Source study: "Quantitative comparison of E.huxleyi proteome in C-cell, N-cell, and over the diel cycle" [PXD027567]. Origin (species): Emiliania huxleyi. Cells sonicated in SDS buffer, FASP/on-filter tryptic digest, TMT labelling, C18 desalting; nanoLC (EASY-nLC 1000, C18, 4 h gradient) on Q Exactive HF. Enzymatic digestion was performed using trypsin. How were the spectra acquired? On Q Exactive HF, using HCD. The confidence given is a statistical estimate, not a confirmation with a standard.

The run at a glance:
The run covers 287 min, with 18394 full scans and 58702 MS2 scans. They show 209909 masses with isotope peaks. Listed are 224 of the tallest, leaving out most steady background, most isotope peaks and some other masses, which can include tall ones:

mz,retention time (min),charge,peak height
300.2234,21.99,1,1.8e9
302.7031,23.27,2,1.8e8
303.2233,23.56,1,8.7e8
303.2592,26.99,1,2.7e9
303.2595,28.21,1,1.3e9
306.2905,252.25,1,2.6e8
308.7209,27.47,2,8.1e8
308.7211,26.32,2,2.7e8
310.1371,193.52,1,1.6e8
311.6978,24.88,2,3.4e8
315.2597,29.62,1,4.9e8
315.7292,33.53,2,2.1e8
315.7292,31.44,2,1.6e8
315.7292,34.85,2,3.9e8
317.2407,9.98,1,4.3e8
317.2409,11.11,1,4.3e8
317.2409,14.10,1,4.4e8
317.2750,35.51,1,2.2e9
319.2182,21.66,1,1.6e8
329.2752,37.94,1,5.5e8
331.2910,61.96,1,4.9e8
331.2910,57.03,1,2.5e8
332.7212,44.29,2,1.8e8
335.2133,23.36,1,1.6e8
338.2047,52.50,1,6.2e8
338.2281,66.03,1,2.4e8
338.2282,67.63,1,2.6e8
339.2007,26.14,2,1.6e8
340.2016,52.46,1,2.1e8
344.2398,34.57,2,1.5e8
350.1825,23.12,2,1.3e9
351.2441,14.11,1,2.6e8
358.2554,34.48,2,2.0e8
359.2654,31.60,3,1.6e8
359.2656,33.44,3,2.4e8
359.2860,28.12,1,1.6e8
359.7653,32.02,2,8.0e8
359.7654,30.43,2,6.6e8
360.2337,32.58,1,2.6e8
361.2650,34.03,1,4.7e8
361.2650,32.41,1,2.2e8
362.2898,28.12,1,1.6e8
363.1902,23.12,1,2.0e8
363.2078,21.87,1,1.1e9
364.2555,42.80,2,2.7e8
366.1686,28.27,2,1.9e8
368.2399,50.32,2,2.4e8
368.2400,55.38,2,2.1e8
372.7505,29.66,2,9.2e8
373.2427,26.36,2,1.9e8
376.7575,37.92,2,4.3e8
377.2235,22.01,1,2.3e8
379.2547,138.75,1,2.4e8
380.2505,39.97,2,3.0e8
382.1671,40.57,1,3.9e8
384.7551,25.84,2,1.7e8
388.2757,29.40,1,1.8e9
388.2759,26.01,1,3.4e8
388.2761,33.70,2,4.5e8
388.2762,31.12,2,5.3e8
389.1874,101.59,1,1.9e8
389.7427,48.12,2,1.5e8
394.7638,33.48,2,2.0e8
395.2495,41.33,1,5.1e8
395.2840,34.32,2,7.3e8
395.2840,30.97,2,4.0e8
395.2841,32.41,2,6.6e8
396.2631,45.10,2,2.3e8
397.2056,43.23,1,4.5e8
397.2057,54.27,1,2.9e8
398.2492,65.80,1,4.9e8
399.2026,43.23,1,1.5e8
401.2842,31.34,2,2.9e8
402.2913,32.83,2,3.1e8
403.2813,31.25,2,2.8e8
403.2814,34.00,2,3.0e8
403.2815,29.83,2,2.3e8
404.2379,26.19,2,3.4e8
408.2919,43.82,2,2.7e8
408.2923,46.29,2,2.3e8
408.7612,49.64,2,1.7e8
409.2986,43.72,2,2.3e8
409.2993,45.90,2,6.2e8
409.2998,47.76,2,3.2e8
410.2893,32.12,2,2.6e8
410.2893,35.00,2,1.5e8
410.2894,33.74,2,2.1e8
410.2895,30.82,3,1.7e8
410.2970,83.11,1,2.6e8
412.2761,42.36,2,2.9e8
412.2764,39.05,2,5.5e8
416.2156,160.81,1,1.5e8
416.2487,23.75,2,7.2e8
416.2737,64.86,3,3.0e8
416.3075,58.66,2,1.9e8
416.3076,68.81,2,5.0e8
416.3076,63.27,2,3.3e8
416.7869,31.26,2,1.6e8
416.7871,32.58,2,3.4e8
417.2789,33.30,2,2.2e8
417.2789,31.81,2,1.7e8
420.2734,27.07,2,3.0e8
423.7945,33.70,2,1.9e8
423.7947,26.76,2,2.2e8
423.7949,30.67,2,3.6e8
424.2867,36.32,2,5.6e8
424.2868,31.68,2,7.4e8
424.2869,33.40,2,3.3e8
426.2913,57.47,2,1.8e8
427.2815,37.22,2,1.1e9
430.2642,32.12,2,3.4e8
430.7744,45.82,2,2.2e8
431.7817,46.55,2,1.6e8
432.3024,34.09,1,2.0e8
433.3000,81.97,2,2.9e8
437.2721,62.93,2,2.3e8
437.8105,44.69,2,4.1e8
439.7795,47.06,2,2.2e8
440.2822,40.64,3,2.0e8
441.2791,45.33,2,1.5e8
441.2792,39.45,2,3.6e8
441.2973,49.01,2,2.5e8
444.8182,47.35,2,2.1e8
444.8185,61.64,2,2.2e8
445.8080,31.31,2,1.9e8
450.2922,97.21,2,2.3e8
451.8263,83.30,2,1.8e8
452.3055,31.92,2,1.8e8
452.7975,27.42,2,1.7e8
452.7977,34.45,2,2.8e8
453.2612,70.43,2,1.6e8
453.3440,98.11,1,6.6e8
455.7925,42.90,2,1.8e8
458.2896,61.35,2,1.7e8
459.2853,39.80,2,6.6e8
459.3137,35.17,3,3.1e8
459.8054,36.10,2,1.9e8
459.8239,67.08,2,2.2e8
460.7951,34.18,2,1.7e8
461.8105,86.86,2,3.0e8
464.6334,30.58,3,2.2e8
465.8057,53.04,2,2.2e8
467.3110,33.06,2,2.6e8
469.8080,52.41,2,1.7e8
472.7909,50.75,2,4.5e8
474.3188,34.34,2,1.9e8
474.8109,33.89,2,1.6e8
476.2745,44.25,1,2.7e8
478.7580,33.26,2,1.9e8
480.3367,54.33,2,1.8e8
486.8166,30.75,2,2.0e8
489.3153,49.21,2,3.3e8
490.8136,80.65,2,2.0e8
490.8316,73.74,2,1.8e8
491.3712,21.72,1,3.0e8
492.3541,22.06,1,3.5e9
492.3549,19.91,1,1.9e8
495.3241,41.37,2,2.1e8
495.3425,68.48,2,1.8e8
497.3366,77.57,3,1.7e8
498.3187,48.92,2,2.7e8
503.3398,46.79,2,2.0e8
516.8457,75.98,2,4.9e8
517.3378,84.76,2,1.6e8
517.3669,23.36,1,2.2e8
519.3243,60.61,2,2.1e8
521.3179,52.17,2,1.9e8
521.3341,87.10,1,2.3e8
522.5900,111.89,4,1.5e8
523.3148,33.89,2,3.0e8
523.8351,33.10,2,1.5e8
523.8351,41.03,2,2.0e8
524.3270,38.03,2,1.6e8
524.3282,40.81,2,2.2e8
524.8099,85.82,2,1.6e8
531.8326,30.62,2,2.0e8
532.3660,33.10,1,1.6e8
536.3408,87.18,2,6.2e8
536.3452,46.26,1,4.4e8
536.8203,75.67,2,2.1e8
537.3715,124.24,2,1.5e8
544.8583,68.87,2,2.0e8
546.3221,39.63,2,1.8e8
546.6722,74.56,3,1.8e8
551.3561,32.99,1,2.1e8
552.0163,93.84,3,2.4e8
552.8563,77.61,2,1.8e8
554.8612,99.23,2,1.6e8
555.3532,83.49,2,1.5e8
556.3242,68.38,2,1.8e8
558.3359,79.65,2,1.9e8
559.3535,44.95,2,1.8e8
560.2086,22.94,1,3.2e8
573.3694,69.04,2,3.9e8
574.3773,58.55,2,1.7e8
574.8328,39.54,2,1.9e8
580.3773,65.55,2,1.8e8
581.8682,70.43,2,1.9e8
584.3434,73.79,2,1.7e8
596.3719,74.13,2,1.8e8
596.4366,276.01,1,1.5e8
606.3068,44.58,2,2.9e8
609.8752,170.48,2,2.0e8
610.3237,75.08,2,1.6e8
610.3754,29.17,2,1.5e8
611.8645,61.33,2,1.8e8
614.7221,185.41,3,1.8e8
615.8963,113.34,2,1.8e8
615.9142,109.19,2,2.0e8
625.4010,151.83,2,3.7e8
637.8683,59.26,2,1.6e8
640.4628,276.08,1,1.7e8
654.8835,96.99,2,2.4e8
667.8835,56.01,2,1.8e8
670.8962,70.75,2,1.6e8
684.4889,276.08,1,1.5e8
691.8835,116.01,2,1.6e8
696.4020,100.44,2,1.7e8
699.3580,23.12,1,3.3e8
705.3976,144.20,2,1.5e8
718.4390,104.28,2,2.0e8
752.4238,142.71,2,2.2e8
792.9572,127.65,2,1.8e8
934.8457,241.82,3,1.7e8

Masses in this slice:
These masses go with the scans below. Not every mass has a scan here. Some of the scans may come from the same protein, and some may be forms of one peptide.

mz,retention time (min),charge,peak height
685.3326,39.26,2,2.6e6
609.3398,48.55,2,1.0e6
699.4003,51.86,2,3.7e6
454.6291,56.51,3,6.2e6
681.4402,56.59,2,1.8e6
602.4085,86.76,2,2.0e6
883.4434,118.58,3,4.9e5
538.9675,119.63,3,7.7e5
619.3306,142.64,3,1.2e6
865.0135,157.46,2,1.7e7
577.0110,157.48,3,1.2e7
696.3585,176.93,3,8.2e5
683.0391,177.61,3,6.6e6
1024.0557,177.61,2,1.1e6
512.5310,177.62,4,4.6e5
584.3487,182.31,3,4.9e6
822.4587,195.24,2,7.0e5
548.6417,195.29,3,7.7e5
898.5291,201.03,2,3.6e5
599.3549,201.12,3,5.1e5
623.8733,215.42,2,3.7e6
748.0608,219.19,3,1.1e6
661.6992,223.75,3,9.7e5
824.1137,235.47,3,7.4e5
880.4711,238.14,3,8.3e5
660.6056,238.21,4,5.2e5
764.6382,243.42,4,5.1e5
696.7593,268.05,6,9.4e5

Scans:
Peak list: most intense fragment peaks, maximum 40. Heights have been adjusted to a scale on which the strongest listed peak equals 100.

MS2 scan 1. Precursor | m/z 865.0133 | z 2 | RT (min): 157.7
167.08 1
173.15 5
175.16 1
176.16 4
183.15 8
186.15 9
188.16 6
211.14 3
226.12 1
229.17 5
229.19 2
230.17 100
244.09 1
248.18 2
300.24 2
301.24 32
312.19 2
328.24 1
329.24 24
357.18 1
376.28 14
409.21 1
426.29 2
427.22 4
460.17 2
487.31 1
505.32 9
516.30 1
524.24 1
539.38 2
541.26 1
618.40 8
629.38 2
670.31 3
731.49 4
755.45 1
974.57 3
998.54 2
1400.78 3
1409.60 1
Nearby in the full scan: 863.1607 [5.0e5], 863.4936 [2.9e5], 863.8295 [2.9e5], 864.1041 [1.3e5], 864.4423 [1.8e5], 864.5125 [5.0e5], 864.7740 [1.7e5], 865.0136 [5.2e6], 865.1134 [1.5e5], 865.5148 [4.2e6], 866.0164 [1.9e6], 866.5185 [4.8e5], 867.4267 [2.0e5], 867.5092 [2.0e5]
Ion assignments: tag ion = 230.17 | a1 = 301.24 | b1 = 329.24 | y1 = 376.28 | y2 = 505.32 | y3 = 618.40 | y4 = 731.49 | PITD internal = 427.22 | y6 = 974.57 | y10 = 1400.78 | PITDNE internal = 670.31 | b7 = 998.54 | b2 = 426.29 | b3 = 539.38 | TDNE internal = 460.17 | PIT internal = 312.19 | y2-18 = 487.31 | b5 = 755.45 | NEI internal = 357.18 | PITDN internal = 541.26
Matches:
- [TMT6plex]-VPITDNEIIEK[TMT6plex] [0.99]

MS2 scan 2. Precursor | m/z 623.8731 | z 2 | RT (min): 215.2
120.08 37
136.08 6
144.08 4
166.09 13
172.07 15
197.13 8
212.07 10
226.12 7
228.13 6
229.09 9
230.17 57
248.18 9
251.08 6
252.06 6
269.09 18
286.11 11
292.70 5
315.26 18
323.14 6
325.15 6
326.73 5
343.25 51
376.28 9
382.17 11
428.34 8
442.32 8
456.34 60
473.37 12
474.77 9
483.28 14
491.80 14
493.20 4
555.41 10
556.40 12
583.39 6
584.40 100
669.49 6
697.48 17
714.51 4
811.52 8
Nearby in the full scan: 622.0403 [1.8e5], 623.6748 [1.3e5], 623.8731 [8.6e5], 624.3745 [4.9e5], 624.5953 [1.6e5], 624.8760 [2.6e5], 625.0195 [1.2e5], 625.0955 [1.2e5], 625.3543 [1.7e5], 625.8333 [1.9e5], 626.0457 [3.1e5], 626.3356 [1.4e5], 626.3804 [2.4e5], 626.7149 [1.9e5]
Ion assignments: b3 = 584.40 | b2 = 456.34 | tag ion = 230.17 | b1 = 343.25 | Imm-F = 120.08 | a1 = 315.26 | b4 = 697.48 | NG internal = 172.07 | y1 = 166.09 | a3 = 556.40 | NNG internal = 286.11 | NN internal = 229.09 | b5 = 811.52 | a2 = 428.34 | a4 = 669.49 | IN internal = 228.13 | NG-28 internal = 144.08
Matches:
- [TMT6plex]-LLQINNGVF [0.99]

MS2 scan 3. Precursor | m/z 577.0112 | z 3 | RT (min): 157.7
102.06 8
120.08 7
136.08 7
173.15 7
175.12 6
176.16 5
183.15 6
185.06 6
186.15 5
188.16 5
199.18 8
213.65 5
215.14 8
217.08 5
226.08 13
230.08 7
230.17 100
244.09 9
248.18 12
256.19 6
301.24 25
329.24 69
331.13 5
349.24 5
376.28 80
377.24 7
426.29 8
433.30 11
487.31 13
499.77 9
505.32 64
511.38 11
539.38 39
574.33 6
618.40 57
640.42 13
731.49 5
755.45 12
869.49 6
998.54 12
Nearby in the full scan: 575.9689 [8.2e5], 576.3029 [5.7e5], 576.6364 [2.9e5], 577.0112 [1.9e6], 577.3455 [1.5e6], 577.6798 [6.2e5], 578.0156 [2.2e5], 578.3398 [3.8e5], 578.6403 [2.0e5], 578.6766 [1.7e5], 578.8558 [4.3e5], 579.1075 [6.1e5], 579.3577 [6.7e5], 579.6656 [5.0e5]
The same neutral mass as scan 1, at another charge and at about the same time. The peaks in common include scan 1's b2, b3, b5, b7, y1, y2, y3 and y4.
Ion assignments: tag ion = 230.17 | y1 = 376.28 | b1 = 329.24 | y2 = 505.32 | y3 = 618.40 | b3 = 539.38 | a1 = 301.24 | NE-18 internal = 226.08 | y2-18 = 487.31 | b4 = 640.42 | b7 = 998.54 | b5 = 755.45 | a3 = 511.38 | NE internal = 244.09 | IT internal = 215.14 | b2 = 426.29 | Imm-E = 102.06 | DN internal = 230.08 | b6 = 869.49 | TDN internal = 331.13 | TD internal = 217.08 | y4 = 731.49
Matches:
- [TMT6plex]-VPITDNEIIEK[TMT6plex] [0.99]

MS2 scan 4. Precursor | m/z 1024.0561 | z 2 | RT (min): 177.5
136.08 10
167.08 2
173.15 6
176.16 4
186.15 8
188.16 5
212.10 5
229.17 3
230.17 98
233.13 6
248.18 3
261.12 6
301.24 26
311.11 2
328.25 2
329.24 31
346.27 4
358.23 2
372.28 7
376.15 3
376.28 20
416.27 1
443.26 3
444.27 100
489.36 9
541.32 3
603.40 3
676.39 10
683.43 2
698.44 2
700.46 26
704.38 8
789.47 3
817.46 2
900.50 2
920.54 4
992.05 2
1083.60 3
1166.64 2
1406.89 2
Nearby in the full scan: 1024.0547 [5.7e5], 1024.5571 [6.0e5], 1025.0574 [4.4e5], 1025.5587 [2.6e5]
Ion assignments: b2 = 444.27 | tag ion = 230.17 | b1 = 329.24 | a1 = 301.24 | y4 = 700.46 | y1 = 376.28 | a4 = 676.39 | Imm-Y = 136.08 | y2 = 489.36 | b4 = 704.38 | PY-28 internal = 233.13 | PY internal = 261.12 | PN internal = 212.10 | y6 = 920.54 | a5 = 789.47 | y3 = 603.40 | y7 = 1083.60 | b3 = 541.32 | DPY internal = 376.15 | y4-17 = 683.43 | b5 = 817.46 | y8-64 = 1166.64 | b6-64 = 900.50 | prec-64^2 = 992.05 | M[Oxidation]Y internal = 311.11 | a2 = 416.27
Matches:
- [TMT6plex]-VDPYIM[Oxidation]YGYPNLK[TMT6plex] [0.99]

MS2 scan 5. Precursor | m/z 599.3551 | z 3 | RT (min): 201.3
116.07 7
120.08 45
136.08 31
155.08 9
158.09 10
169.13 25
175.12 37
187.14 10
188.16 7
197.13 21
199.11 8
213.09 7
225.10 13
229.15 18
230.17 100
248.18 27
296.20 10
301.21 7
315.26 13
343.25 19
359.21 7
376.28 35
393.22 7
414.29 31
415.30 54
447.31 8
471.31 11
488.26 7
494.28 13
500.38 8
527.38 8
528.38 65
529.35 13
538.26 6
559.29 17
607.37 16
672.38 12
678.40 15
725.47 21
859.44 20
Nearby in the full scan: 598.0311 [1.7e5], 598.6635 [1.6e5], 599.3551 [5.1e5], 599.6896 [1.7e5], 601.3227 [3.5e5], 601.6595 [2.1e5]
Ion assignments: tag ion = 230.17 | y1 = 175.12 | y7 = 725.47 | b7 = 859.44 | y5 = 529.35 | b3 = 471.31 | y1-17 = 158.09 | b1 = 301.21
Matches:
- [TMT6plex]-AGLSADDLVPVVIAAR [0.90]

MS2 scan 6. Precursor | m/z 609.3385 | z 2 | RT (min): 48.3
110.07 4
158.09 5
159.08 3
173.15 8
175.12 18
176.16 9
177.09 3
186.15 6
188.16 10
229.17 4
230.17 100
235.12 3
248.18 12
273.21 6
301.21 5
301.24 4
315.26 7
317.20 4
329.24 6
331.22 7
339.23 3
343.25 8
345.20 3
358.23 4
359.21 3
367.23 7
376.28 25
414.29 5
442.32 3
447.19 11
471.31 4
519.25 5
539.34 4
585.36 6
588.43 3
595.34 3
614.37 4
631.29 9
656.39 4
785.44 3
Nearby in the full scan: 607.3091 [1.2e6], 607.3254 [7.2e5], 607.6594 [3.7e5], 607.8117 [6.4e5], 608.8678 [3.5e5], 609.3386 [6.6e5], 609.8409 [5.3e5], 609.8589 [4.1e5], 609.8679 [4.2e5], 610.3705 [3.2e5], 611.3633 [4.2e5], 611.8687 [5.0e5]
Ion assignments: tag ion = 230.17 | y1 = 175.12 | a1 = 273.21 | b1 = 301.21 | y1-17 = 158.09 | b4 = 614.37
Matches:
- [TMT6plex]-AALEAAASER [0.60]
- [TMT6plex]-IADGLSAADR [0.15]
- something else [0.25]
The fragments do not clearly separate these candidates.

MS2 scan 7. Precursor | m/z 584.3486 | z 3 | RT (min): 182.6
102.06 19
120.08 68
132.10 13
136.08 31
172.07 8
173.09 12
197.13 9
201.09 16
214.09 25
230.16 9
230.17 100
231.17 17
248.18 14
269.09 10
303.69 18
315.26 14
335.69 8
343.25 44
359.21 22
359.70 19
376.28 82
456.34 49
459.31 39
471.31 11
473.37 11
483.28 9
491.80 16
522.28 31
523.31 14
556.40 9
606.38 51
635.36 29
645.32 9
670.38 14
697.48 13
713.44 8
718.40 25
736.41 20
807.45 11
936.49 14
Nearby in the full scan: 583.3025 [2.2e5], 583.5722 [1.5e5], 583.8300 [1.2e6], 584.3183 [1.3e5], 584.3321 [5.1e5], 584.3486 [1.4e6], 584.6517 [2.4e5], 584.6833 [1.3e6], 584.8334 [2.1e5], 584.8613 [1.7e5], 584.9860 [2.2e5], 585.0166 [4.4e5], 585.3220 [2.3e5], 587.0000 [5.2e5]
Relative to scan 2, this peptide measures about 504.29 Da heavier. Recurring here: that scan's b1, b2 and b4. Shifted by that mass: that scan's y1 to 670.38 (y3 here).
Ion assignments: tag ion = 230.17 | y1 = 376.28 | Imm-F = 120.08 | y3-64 = 606.38 | b2 = 456.34 | b1 = 343.25 | y2-64 = 459.31 | y3-64^2 = 303.69 | y2 = 523.31 | a1 = 315.26 | y3 = 670.38 | b4 = 697.48 | a3 = 556.40 | y3^2 = 335.69
Matches:
- [TMT6plex]-LLQINNGVFM[Oxidation]K[TMT6plex] [0.99]

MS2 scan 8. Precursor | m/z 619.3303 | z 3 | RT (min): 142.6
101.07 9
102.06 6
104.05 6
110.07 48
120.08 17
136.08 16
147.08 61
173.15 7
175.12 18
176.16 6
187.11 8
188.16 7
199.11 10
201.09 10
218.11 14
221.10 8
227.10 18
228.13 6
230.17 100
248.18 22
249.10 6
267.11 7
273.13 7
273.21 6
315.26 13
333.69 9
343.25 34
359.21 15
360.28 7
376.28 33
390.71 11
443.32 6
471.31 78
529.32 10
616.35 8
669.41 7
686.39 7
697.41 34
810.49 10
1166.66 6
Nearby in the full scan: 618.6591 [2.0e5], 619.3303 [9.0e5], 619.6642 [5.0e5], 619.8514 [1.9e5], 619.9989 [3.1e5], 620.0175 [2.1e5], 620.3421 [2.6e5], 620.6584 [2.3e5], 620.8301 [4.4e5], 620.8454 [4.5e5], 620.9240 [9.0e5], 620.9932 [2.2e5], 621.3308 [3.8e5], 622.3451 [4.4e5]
Ion assignments: no ion series assigned
Matches: unidentified

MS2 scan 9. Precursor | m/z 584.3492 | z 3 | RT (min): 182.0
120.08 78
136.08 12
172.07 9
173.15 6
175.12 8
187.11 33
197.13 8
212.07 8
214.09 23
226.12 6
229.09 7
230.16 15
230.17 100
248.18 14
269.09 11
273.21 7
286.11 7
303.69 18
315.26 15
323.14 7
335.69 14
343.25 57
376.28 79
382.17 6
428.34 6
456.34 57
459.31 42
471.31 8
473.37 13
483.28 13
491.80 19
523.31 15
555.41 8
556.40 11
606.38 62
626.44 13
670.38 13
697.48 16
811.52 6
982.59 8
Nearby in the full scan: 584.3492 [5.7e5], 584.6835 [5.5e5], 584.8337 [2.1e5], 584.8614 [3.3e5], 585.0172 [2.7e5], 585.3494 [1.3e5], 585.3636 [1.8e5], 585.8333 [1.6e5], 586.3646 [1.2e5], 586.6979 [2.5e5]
The same precursor as scan 7. Shared peaks include scan 7's b1, b2, b4, y1, y2, y3 and y3^2.
Ion assignments: tag ion = 230.17 | y1 = 376.28 | Imm-F = 120.08 | y3-64 = 606.38 | b2 = 456.34 | b1 = 343.25 | y2-64 = 459.31 | y3-64^2 = 303.69 | b4 = 697.48 | a1 = 315.26 | y2 = 523.31 | y3^2 = 335.69 | y3 = 670.38 | a3 = 556.40 | NG internal = 172.07 | b7 = 982.59 | NN internal = 229.09 | NNG internal = 286.11 | b5 = 811.52 | a2 = 428.34
Matches:
- [TMT6plex]-LLQINNGVFM[Oxidation]K[TMT6plex] [0.99]

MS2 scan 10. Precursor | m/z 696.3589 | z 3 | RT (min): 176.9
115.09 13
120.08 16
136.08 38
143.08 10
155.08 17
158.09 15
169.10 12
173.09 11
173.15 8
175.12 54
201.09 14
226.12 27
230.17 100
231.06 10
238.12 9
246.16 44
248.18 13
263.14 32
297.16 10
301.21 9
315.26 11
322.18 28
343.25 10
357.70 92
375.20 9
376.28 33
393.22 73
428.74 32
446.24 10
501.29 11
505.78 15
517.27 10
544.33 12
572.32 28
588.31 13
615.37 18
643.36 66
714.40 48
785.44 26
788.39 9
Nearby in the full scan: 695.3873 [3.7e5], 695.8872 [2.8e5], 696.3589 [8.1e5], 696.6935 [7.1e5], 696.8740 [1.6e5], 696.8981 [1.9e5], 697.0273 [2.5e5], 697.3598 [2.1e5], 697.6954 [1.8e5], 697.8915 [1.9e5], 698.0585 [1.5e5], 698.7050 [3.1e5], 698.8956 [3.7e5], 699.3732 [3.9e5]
Ion assignments: tag ion = 230.17 | b5 = 643.36 | y1 = 175.12 | b6 = 714.40 | y2 = 246.16 | b4 = 572.32 | b7 = 785.44 | a5 = 615.37 | y1-17 = 158.09 | y6 = 588.31 | a4 = 544.33 | b3 = 501.29 | y5 = 517.27 | y4 = 446.24 | b1 = 301.21 | y8 = 788.39 | y3 = 375.20
Matches:
- [TMT6plex]-AEAAAAAAATAAEAEAAAEAR [0.99]

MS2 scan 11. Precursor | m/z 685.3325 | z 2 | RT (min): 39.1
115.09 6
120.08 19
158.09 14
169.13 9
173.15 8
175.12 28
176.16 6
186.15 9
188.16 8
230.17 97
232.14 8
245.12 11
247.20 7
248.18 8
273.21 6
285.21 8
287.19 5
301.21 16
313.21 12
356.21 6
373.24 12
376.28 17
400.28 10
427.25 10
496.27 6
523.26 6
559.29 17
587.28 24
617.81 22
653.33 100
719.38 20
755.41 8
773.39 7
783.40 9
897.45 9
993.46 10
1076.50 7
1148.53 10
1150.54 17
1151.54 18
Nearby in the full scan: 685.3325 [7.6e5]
Ion assignments: prec-64^2 = 653.33 | tag ion = 230.17 | y1 = 175.12 | b3-64 = 587.28 | y7 = 719.38 | Imm-F = 120.08 | y1-17 = 158.09 | y2-17 = 245.12 | b2-64 = 427.25 | y9 = 993.46 | b7-64 = 897.45 | b5-64 = 783.40 | y5 = 523.26
Matches:
- [TMT6plex]-M[Oxidation]NC[Carbamidomethyl]PVGGFSR [0.90]

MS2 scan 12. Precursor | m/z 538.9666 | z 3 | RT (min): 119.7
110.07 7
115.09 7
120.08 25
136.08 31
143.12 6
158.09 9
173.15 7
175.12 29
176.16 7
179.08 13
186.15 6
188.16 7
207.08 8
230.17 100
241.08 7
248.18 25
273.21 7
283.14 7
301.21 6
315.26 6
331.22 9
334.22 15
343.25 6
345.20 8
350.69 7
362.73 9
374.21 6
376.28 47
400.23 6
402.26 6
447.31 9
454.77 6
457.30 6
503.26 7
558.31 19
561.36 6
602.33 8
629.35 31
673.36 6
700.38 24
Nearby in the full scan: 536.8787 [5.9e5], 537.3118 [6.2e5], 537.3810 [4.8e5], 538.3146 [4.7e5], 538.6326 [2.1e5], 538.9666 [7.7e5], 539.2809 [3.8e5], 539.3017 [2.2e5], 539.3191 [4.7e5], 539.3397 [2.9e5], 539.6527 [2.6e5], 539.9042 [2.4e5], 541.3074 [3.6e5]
Ion assignments: tag ion = 230.17 | b5 = 629.35 | y1 = 175.12 | b6 = 700.38 | b4 = 558.31 | y1-17 = 158.09 | y5 = 602.33 | a1 = 273.21 | y4 = 503.26 | b1 = 301.21 | y3 = 374.21 | y6 = 673.36
Matches:
- [TMT6plex]-AAGEAAVAAAVEQAR selected as M+1 [0.99]

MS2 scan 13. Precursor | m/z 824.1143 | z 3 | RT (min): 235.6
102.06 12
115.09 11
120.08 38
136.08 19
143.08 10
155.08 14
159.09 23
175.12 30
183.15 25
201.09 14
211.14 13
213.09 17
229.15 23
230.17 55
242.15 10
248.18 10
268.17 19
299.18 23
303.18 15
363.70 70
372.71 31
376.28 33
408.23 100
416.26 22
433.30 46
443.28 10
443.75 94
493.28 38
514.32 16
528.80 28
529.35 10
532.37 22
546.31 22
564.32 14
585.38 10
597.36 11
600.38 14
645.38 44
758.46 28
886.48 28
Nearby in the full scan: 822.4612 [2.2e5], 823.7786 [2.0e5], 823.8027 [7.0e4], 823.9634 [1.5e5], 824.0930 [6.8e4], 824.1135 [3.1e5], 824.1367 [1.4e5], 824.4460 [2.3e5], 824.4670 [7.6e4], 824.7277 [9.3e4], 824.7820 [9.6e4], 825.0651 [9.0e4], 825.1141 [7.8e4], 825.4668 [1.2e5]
Ion assignments: tag ion = 230.17 | y1 = 175.12 | b8 = 886.48 | y3 = 416.26 | b4 = 514.32 | y2 = 303.18 | y5 = 600.38 | Imm-E = 102.06 | b5-18 = 597.36 | b3 = 443.28 | y4 = 529.35
Matches:
- [TMT6plex]-AAAATEAAVAAAAEEAAAEALLQR selected as M+1 [0.90]

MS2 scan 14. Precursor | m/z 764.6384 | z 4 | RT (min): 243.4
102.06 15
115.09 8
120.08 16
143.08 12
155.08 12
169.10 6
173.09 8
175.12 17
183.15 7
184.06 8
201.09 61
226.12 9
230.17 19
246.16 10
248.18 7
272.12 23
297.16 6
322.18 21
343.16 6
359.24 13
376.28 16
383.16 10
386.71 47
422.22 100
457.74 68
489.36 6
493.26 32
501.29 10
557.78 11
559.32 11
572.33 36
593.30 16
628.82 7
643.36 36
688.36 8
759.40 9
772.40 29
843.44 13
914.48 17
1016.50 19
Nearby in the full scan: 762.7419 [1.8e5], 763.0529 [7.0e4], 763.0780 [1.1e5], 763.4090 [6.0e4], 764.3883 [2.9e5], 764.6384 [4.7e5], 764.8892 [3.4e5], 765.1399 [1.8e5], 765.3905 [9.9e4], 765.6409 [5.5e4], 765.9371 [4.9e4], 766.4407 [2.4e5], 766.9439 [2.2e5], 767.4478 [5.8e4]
Ion assignments: b5 = 643.36 | b4 = 572.33 | b6 = 772.40 | EAA internal = 272.12 | tag ion = 230.17 | y10 = 1016.50 | b8 = 914.48 | y1 = 175.12 | Imm-E = 102.06 | y3 = 359.24 | b7 = 843.44 | y5 = 559.32 | y2 = 246.16 | b3 = 501.29 | y7 = 759.40 | y6 = 688.36 | EAAA internal = 343.16
Matches:
- [TMT6plex]-AEAAAEAAAEAAAEAAAGAGALGAEAEAELAR selected as M+1 [0.90]

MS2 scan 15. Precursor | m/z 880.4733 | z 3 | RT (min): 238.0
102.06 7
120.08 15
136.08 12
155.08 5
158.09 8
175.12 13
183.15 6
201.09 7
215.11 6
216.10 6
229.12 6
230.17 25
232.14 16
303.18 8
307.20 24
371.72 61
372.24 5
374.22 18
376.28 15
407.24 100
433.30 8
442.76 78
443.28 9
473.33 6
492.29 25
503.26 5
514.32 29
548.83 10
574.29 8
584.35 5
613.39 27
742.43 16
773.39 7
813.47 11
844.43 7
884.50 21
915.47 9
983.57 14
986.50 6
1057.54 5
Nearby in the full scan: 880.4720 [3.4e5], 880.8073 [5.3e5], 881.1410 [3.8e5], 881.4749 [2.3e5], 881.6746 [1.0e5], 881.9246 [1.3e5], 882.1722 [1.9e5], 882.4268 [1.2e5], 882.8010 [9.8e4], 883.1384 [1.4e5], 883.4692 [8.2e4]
Ion assignments: b4 = 514.32 | b5 = 613.39 | tag ion = 230.17 | b8 = 884.50 | y4 = 374.22 | b6 = 742.43 | y2 = 232.14 | b9 = 983.57 | y1 = 175.12 | b7 = 813.47 | y10 = 915.47 | b3 = 443.28 | y3 = 303.18 | y1-17 = 158.09 | y6 = 574.29 | Imm-E = 102.06 | y9 = 844.43 | y8 = 773.39 | y2-17 = 215.11 | y11 = 986.50 | y5 = 503.26 | b2 = 372.24 | y12 = 1057.54
Matches:
- [TMT6plex]-AAAAVEAAVIAASQEAAAAAQAEAAGR [0.99]

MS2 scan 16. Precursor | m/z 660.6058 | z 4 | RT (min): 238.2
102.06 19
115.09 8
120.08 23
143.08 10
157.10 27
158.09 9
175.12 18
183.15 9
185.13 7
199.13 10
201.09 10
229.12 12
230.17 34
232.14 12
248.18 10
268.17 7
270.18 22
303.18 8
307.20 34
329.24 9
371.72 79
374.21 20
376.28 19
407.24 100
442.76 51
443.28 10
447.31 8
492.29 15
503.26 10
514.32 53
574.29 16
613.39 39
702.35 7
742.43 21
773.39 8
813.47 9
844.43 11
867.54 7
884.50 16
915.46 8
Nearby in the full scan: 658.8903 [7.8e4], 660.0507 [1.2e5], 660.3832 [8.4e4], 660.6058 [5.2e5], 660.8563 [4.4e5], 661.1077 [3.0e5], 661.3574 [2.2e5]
Same neutral mass as scan 15, in a different charge state and at about the same time. The peaks in common include scan 15's y2, y3, y4, y5, y6, y8, y9 and y10.
Ion assignments: b4 = 514.32 | b5 = 613.39 | tag ion = 230.17 | b6 = 742.43 | y4 = 374.21 | Imm-E = 102.06 | y1 = 175.12 | y6 = 574.29 | b8 = 884.50 | y2 = 232.14 | y9 = 844.43 | b3 = 443.28 | y5 = 503.26 | b7 = 813.47 | y1-17 = 158.09 | y3 = 303.18 | y10 = 915.46 | y8 = 773.39 | y7 = 702.35
Matches:
- [TMT6plex]-AAAAVEAAVIAASQEAAAAAQAEAAGR [0.99]

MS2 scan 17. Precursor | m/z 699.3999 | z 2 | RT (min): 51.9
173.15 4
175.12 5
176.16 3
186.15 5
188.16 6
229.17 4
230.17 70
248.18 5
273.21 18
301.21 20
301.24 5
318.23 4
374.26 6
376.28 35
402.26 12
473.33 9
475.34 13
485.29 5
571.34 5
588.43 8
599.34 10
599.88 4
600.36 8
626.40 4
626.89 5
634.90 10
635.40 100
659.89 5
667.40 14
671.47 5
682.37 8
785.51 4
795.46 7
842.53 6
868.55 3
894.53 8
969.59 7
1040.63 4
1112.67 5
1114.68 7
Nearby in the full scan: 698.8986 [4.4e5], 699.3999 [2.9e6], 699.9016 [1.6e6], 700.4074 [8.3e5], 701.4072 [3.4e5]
Ion assignments: tag ion = 230.17 | y1 = 376.28 | b1 = 301.21 | a1 = 273.21 | prec-64^2 = 667.40 | y2 = 475.34 | b2 = 402.26 | b4-64 = 599.34 | y3 = 588.43 | a2 = 374.26 | y4-64 = 671.47 | b3-64 = 485.29 | y5-64 = 785.51
Matches:
- [TMT6plex]-ATM[Oxidation]NM[Oxidation]LVK[TMT6plex] [0.75]
- something else [0.25]

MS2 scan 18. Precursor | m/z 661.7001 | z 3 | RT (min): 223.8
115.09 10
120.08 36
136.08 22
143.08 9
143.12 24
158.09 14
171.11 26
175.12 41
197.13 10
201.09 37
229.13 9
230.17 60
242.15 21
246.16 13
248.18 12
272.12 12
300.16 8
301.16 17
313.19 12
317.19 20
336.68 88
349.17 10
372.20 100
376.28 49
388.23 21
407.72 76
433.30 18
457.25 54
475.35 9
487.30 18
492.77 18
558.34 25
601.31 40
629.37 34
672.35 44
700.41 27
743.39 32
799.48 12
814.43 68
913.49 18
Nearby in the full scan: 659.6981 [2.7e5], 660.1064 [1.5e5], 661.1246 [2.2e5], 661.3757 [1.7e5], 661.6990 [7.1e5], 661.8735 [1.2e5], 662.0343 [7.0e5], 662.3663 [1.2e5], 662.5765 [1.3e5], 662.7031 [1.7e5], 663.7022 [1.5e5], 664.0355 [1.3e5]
Ion assignments: b7 = 814.43 | tag ion = 230.17 | b5 = 672.35 | y1 = 175.12 | b4 = 601.31 | y7 = 629.37 | b6 = 743.39 | y8 = 700.41 | y6 = 558.34 | AAV internal = 242.15 | y4 = 388.23 | y3 = 317.19 | y5 = 487.30 | b8 = 913.49 | y1-17 = 158.09 | y2 = 246.16 | AAAV internal = 313.19 | AEA internal = 272.12 | y9 = 799.48 | y2-17 = 229.13 | VAE internal = 300.16
Matches:
- [TMT6plex]-EGGQAAAVAEAVAAAVAAAR [0.99]

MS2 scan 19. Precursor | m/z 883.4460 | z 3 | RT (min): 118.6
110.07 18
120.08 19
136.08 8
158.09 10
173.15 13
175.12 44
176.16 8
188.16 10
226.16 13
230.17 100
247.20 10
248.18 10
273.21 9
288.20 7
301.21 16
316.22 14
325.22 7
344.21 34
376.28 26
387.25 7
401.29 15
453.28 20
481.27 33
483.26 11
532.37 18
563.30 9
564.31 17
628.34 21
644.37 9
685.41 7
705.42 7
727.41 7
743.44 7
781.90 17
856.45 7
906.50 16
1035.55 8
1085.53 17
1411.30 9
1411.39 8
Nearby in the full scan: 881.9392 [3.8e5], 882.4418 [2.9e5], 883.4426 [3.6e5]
Ion assignments: tag ion = 230.17 | y1 = 175.12 | b1 = 344.21 | b2 = 481.27 | b3 = 628.34 | a2 = 453.28 | Imm-F = 120.08 | Imm-H = 110.07 | y13^2 = 781.90 | b8 = 1085.53 | y7 = 906.50 | y3 = 401.29 | a1 = 316.22 | y1-17 = 158.09 | y5 = 644.37 | Imm-Y = 136.08 | y8 = 1035.55 | y6 = 743.44 | b5 = 856.45 | b4 = 727.41 | y2 = 288.20
Matches:
- [TMT6plex]-NHFVEGGDAGNREEYVNELIR selected as M+1 [0.99]

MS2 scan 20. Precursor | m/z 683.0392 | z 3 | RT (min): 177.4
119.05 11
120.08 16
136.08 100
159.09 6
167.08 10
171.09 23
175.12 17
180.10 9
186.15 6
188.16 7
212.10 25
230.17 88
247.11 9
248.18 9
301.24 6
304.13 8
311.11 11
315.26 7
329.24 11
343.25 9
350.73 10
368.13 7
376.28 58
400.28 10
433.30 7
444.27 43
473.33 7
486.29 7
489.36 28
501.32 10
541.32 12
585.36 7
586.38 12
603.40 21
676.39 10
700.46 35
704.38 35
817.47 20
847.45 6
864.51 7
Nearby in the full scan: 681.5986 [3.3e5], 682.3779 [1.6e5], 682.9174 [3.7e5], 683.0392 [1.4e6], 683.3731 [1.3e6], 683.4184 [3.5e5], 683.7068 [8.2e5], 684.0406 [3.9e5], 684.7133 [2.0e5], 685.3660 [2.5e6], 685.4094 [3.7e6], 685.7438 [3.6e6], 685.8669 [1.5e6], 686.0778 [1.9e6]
The same neutral mass as scan 4, in a different charge state and at about the same time. The peaks in common include scan 4's b2, b3, b4, b5, y1, y2, y3 and y4.
Ion assignments: Imm-Y = 136.08 | tag ion = 230.17 | y1 = 376.28 | b2 = 444.27 | y4 = 700.46 | b4 = 704.38 | y2 = 489.36 | PN internal = 212.10 | y3 = 603.40 | b5 = 817.47 | b3 = 541.32 | y3-17 = 586.38 | M[Oxidation]Y internal = 311.11 | b1 = 329.24 | y4^2 = 350.73 | a4 = 676.39 | M[Oxidation]YG internal = 368.13 | a1 = 301.24
Matches:
- [TMT6plex]-VDPYIM[Oxidation]YGYPNLK[TMT6plex] [0.99]

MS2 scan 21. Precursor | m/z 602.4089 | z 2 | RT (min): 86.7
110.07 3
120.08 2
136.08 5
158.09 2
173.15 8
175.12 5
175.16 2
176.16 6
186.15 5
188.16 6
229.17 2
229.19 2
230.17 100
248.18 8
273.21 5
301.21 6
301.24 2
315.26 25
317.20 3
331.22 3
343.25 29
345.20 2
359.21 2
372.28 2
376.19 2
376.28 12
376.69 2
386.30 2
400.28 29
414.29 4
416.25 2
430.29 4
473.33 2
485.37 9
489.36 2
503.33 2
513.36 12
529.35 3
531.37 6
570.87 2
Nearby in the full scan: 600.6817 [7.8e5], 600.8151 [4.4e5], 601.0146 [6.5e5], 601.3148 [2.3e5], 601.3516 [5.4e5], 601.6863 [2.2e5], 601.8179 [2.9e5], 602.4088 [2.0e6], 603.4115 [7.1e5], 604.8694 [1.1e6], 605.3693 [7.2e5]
Ion assignments: no ion series assigned
Matches: no reliable match

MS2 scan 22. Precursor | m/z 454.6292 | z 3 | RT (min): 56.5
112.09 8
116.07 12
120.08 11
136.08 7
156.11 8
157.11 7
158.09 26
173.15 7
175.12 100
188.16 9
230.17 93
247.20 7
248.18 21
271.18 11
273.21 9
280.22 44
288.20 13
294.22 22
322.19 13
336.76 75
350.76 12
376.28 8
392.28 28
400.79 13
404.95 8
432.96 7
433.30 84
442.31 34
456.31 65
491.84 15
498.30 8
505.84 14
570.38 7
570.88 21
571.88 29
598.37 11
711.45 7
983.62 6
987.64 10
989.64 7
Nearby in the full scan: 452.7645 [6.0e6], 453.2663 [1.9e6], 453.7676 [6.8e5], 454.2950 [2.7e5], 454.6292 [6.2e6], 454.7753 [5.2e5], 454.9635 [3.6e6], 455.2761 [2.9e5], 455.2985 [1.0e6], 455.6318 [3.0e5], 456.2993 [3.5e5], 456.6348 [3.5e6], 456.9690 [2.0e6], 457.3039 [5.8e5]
Ion assignments: y1 = 175.12 | tag ion = 230.17 | prec-64^3 = 433.30 | y1-17 = 158.09 | b1^2 = 294.22 | y2 = 288.20 | b2^2 = 350.76 | y2-17 = 271.18 | y5-64 = 598.37 | y4-17 = 498.30 | Imm-R-17 = 112.09 | y6-64 = 711.45 | y1-18 = 157.11
Matches:
- [TMT6plex]-K[TMT6plex]IM[Oxidation]QVLR [0.99]

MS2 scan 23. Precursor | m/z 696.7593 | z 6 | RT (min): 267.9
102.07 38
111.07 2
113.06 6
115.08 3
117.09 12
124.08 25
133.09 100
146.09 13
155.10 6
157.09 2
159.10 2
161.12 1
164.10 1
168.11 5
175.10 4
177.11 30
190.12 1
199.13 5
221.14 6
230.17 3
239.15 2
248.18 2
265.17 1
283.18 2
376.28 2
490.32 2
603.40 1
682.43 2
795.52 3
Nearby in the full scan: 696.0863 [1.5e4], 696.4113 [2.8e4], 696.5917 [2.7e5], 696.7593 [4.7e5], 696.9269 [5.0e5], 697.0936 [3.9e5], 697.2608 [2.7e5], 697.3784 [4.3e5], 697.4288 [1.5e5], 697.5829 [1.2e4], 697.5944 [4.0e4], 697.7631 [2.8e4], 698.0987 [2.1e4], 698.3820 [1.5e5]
Ion assignments: no ion series assigned
Matches: not identified

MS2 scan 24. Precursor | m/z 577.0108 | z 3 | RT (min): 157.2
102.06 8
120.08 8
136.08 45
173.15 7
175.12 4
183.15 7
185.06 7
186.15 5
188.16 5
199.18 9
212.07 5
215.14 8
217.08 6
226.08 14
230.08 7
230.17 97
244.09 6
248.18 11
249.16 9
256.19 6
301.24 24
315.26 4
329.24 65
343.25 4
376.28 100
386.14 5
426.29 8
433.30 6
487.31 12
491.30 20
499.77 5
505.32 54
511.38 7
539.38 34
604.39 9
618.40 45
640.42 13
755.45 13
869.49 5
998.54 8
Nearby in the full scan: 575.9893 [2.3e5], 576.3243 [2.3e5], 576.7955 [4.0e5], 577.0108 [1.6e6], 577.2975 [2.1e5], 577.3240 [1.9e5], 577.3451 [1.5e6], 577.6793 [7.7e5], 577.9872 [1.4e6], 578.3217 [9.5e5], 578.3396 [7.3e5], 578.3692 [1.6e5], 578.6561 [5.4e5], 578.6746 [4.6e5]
Same precursor as scan 3. Shared peaks include that scan's b3, b4, b5, b6, b7, y1, y2 and y3.
Ion assignments: y1 = 376.28 | tag ion = 230.17 | b1 = 329.24 | y2 = 505.32 | y3 = 618.40 | b3 = 539.38 | a1 = 301.24 | NE-18 internal = 226.08 | b5 = 755.45 | b4 = 640.42 | y2-18 = 487.31 | b7 = 998.54 | b2 = 426.29 | Imm-E = 102.06 | IT internal = 215.14 | a3 = 511.38 | DN internal = 230.08 | NE internal = 244.09 | TD internal = 217.08 | b6 = 869.49
Matches:
- [TMT6plex]-VPITDNEIIEK[TMT6plex] [0.99]

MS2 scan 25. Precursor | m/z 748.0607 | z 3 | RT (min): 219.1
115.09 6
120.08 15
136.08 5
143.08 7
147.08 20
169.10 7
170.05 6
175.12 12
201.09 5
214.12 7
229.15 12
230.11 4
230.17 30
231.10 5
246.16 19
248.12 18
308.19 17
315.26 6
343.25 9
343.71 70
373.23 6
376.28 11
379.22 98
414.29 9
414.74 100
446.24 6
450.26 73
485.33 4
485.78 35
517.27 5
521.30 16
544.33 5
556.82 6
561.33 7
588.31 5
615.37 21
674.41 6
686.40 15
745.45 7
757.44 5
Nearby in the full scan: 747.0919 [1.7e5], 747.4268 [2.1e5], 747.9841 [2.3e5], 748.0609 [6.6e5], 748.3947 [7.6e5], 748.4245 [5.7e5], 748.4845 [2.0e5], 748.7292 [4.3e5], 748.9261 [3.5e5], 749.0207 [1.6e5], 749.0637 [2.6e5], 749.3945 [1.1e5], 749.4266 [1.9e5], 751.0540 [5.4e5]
Ion assignments: tag ion = 230.17 | b5 = 615.37 | y2 = 246.16 | b6 = 686.40 | y1 = 175.12 | y4 = 446.24 | b4 = 544.33 | b7 = 757.44 | y5 = 517.27 | y6 = 588.31
Matches:
- [TMT6plex]-TAAAAAAAAAAAAAAEAEAAAEAR [0.90]

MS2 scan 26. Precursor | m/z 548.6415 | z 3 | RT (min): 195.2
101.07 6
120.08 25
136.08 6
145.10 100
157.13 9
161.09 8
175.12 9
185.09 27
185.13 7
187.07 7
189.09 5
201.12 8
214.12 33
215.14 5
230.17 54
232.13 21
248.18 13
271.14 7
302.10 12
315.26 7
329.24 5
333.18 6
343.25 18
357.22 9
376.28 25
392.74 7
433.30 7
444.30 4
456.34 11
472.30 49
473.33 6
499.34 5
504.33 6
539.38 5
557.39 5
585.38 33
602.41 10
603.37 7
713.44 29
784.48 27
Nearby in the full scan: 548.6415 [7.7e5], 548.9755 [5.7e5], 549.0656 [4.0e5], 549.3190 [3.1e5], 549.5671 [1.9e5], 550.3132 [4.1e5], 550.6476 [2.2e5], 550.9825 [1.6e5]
Ion assignments: tag ion = 230.17 | b3 = 585.38 | b4 = 713.44 | b5 = 784.48 | b1 = 343.25 | b2 = 456.34 | y1 = 175.12 | a1 = 315.26 | Imm-Q = 101.07 | a3 = 557.39
Matches:
- [TMT6plex]-LLEQAEELEALR selected as M+1 [0.90]

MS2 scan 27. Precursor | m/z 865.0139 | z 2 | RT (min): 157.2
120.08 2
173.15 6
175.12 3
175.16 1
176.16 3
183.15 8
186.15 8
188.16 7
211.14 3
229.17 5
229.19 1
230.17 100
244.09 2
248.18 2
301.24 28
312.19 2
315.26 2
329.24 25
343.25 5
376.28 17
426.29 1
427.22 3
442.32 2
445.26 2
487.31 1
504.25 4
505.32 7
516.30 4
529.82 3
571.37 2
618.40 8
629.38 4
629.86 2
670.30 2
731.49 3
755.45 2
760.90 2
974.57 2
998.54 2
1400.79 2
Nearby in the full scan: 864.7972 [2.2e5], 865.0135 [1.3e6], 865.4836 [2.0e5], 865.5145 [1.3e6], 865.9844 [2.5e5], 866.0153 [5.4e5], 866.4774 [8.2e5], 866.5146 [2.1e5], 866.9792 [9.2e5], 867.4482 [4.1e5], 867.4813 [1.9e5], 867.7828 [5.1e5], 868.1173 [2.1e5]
Same precursor as scan 1. Recurring here: that scan's b5, b7, y1, y2, y3, y4, y6 and y10.
Ion assignments: tag ion = 230.17 | a1 = 301.24 | b1 = 329.24 | y1 = 376.28 | y3 = 618.40 | y2 = 505.32 | y4 = 731.49 | PITD internal = 427.22 | y6 = 974.57 | PITDNE internal = 670.30 | y10 = 1400.79 | b7 = 998.54 | b5 = 755.45 | PIT internal = 312.19 | b2 = 426.29 | y2-18 = 487.31
Matches:
- [TMT6plex]-VPITDNEIIEK[TMT6plex] [0.99]

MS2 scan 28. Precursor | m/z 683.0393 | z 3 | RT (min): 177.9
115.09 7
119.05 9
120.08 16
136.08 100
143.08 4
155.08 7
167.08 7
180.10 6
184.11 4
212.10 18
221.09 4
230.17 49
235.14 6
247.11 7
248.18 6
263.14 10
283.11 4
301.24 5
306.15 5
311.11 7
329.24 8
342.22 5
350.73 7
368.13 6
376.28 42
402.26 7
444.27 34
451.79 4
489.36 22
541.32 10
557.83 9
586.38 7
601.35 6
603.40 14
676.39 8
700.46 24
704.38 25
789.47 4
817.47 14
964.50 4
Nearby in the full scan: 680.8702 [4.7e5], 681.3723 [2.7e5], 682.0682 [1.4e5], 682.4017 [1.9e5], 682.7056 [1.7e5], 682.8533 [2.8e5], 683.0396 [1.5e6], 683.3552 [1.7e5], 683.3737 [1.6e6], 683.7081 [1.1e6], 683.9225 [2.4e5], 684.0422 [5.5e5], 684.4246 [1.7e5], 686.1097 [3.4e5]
Same precursor as scan 20. Recurring here: that scan's b3, b4, b5, y1, y2, y3, y4 and y4^2.
Ion assignments: Imm-Y = 136.08 | tag ion = 230.17 | y1 = 376.28 | b2 = 444.27 | b4 = 704.38 | y4 = 700.46 | y2 = 489.36 | PN internal = 212.10 | y3 = 603.40 | b5 = 817.47 | b3 = 541.32 | b1 = 329.24 | a4 = 676.39 | M[Oxidation]Y internal = 311.11 | y3-17 = 586.38 | y4^2 = 350.73 | M[Oxidation]YG internal = 368.13 | y4-17^2 = 342.22 | a1 = 301.24 | a5 = 789.47 | M[Oxidation]Y-28 internal = 283.11 | b6 = 964.50 | PN-28 internal = 184.11 | YG internal = 221.09
Matches:
- [TMT6plex]-VDPYIM[Oxidation]YGYPNLK[TMT6plex] [0.99]

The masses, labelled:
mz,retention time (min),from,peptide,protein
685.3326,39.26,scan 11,[TMT6plex]-M[Oxidation]NC[Carbamidomethyl]PVGGFSR,60S ribosomal protein L7 (R1BP93)
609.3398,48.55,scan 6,[TMT6plex]-AALEAAASER (uncertain),"Uncharacterized protein (R1CU27), if the peptide is right"
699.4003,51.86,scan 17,[TMT6plex]-ATM[Oxidation]NM[Oxidation]LVK[TMT6plex] (uncertain),"60S ribosomal protein L7 (R1BP93), if the peptide is right"
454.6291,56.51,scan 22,[TMT6plex]-K[TMT6plex]IM[Oxidation]QVLR,60S ribosomal protein L7 (R1BP93)
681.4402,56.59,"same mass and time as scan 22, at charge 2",[TMT6plex]-K[TMT6plex]IM[Oxidation]QVLR,60S ribosomal protein L7 (R1BP93)
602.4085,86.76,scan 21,unknown,-
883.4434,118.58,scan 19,[TMT6plex]-NHFVEGGDAGNREEYVNELIR selected as M+1,60S ribosomal protein L7 (R1BP93)
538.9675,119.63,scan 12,[TMT6plex]-AAGEAAVAAAVEQAR selected as M+1,Uncharacterized protein (R1CU27)
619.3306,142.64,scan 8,unknown,-
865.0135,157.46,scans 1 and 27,[TMT6plex]-VPITDNEIIEK[TMT6plex],60S ribosomal protein L7 (R1BP93)
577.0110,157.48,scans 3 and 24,[TMT6plex]-VPITDNEIIEK[TMT6plex],60S ribosomal protein L7 (R1BP93)
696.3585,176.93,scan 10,[TMT6plex]-AEAAAAAAATAAEAEAAAEAR,Uncharacterized protein (R1CU27)
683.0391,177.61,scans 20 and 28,[TMT6plex]-VDPYIM[Oxidation]YGYPNLK[TMT6plex],60S ribosomal protein L7 (R1BP93)
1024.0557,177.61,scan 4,[TMT6plex]-VDPYIM[Oxidation]YGYPNLK[TMT6plex],60S ribosomal protein L7 (R1BP93)
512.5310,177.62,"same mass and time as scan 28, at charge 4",[TMT6plex]-VDPYIM[Oxidation]YGYPNLK[TMT6plex],60S ribosomal protein L7 (R1BP93)
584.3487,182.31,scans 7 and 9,[TMT6plex]-LLQINNGVFM[Oxidation]K[TMT6plex],60S ribosomal protein L7 (R1BP93)
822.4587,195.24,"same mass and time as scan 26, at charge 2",[TMT6plex]-LLEQAEELEALR selected as M+1,Uncharacterized protein (R1CU27)
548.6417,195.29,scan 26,[TMT6plex]-LLEQAEELEALR selected as M+1,Uncharacterized protein (R1CU27)
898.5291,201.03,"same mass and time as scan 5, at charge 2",[TMT6plex]-AGLSADDLVPVVIAAR,Uncharacterized protein (R1CU27)
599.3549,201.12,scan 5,[TMT6plex]-AGLSADDLVPVVIAAR,Uncharacterized protein (R1CU27)
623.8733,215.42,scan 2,[TMT6plex]-LLQINNGVF,60S ribosomal protein L7 (R1BP93)
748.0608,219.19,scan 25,[TMT6plex]-TAAAAAAAAAAAAAAEAEAAAEAR,Uncharacterized protein (R1CU27)
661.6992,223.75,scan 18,[TMT6plex]-EGGQAAAVAEAVAAAVAAAR,Uncharacterized protein (R1CU27)
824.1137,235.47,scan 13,[TMT6plex]-AAAATEAAVAAAAEEAAAEALLQR selected as M+1,Uncharacterized protein (R1CU27)
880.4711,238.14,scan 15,[TMT6plex]-AAAAVEAAVIAASQEAAAAAQAEAAGR,Uncharacterized protein (R1CU27)
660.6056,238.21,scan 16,[TMT6plex]-AAAAVEAAVIAASQEAAAAAQAEAAGR,Uncharacterized protein (R1CU27)
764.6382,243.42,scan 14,[TMT6plex]-AEAAAEAAAEAAAEAAAGAGALGAEAEAELAR selected as M+1,Uncharacterized protein (R1CU27)
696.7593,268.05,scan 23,unknown,-

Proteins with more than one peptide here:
- Scans 1, 2, 3, 4, 7, 9, 11, 19, 20, 22, 24, 27 and 28: 7 peptides of 60S ribosomal protein L7 (EMIHUDRAFT_433254, R1BP93). These scans cover residues 97-114, 126-138, 157-167, 206-215 and 218-238 of its 241 residues. Scan 17 may belong here too.
- Scans 5, 10, 12, 13, 14, 15, 16, 18, 25 and 26: 9 peptides of Uncharacterized protein (EMIHUDRAFT_100546, R1CU27). These scans cover residues 121-136, 186-200, 216-247, 344-367, 430-441, 557-627 and 696-716 of its 956 residues. Scan 6 may belong here too.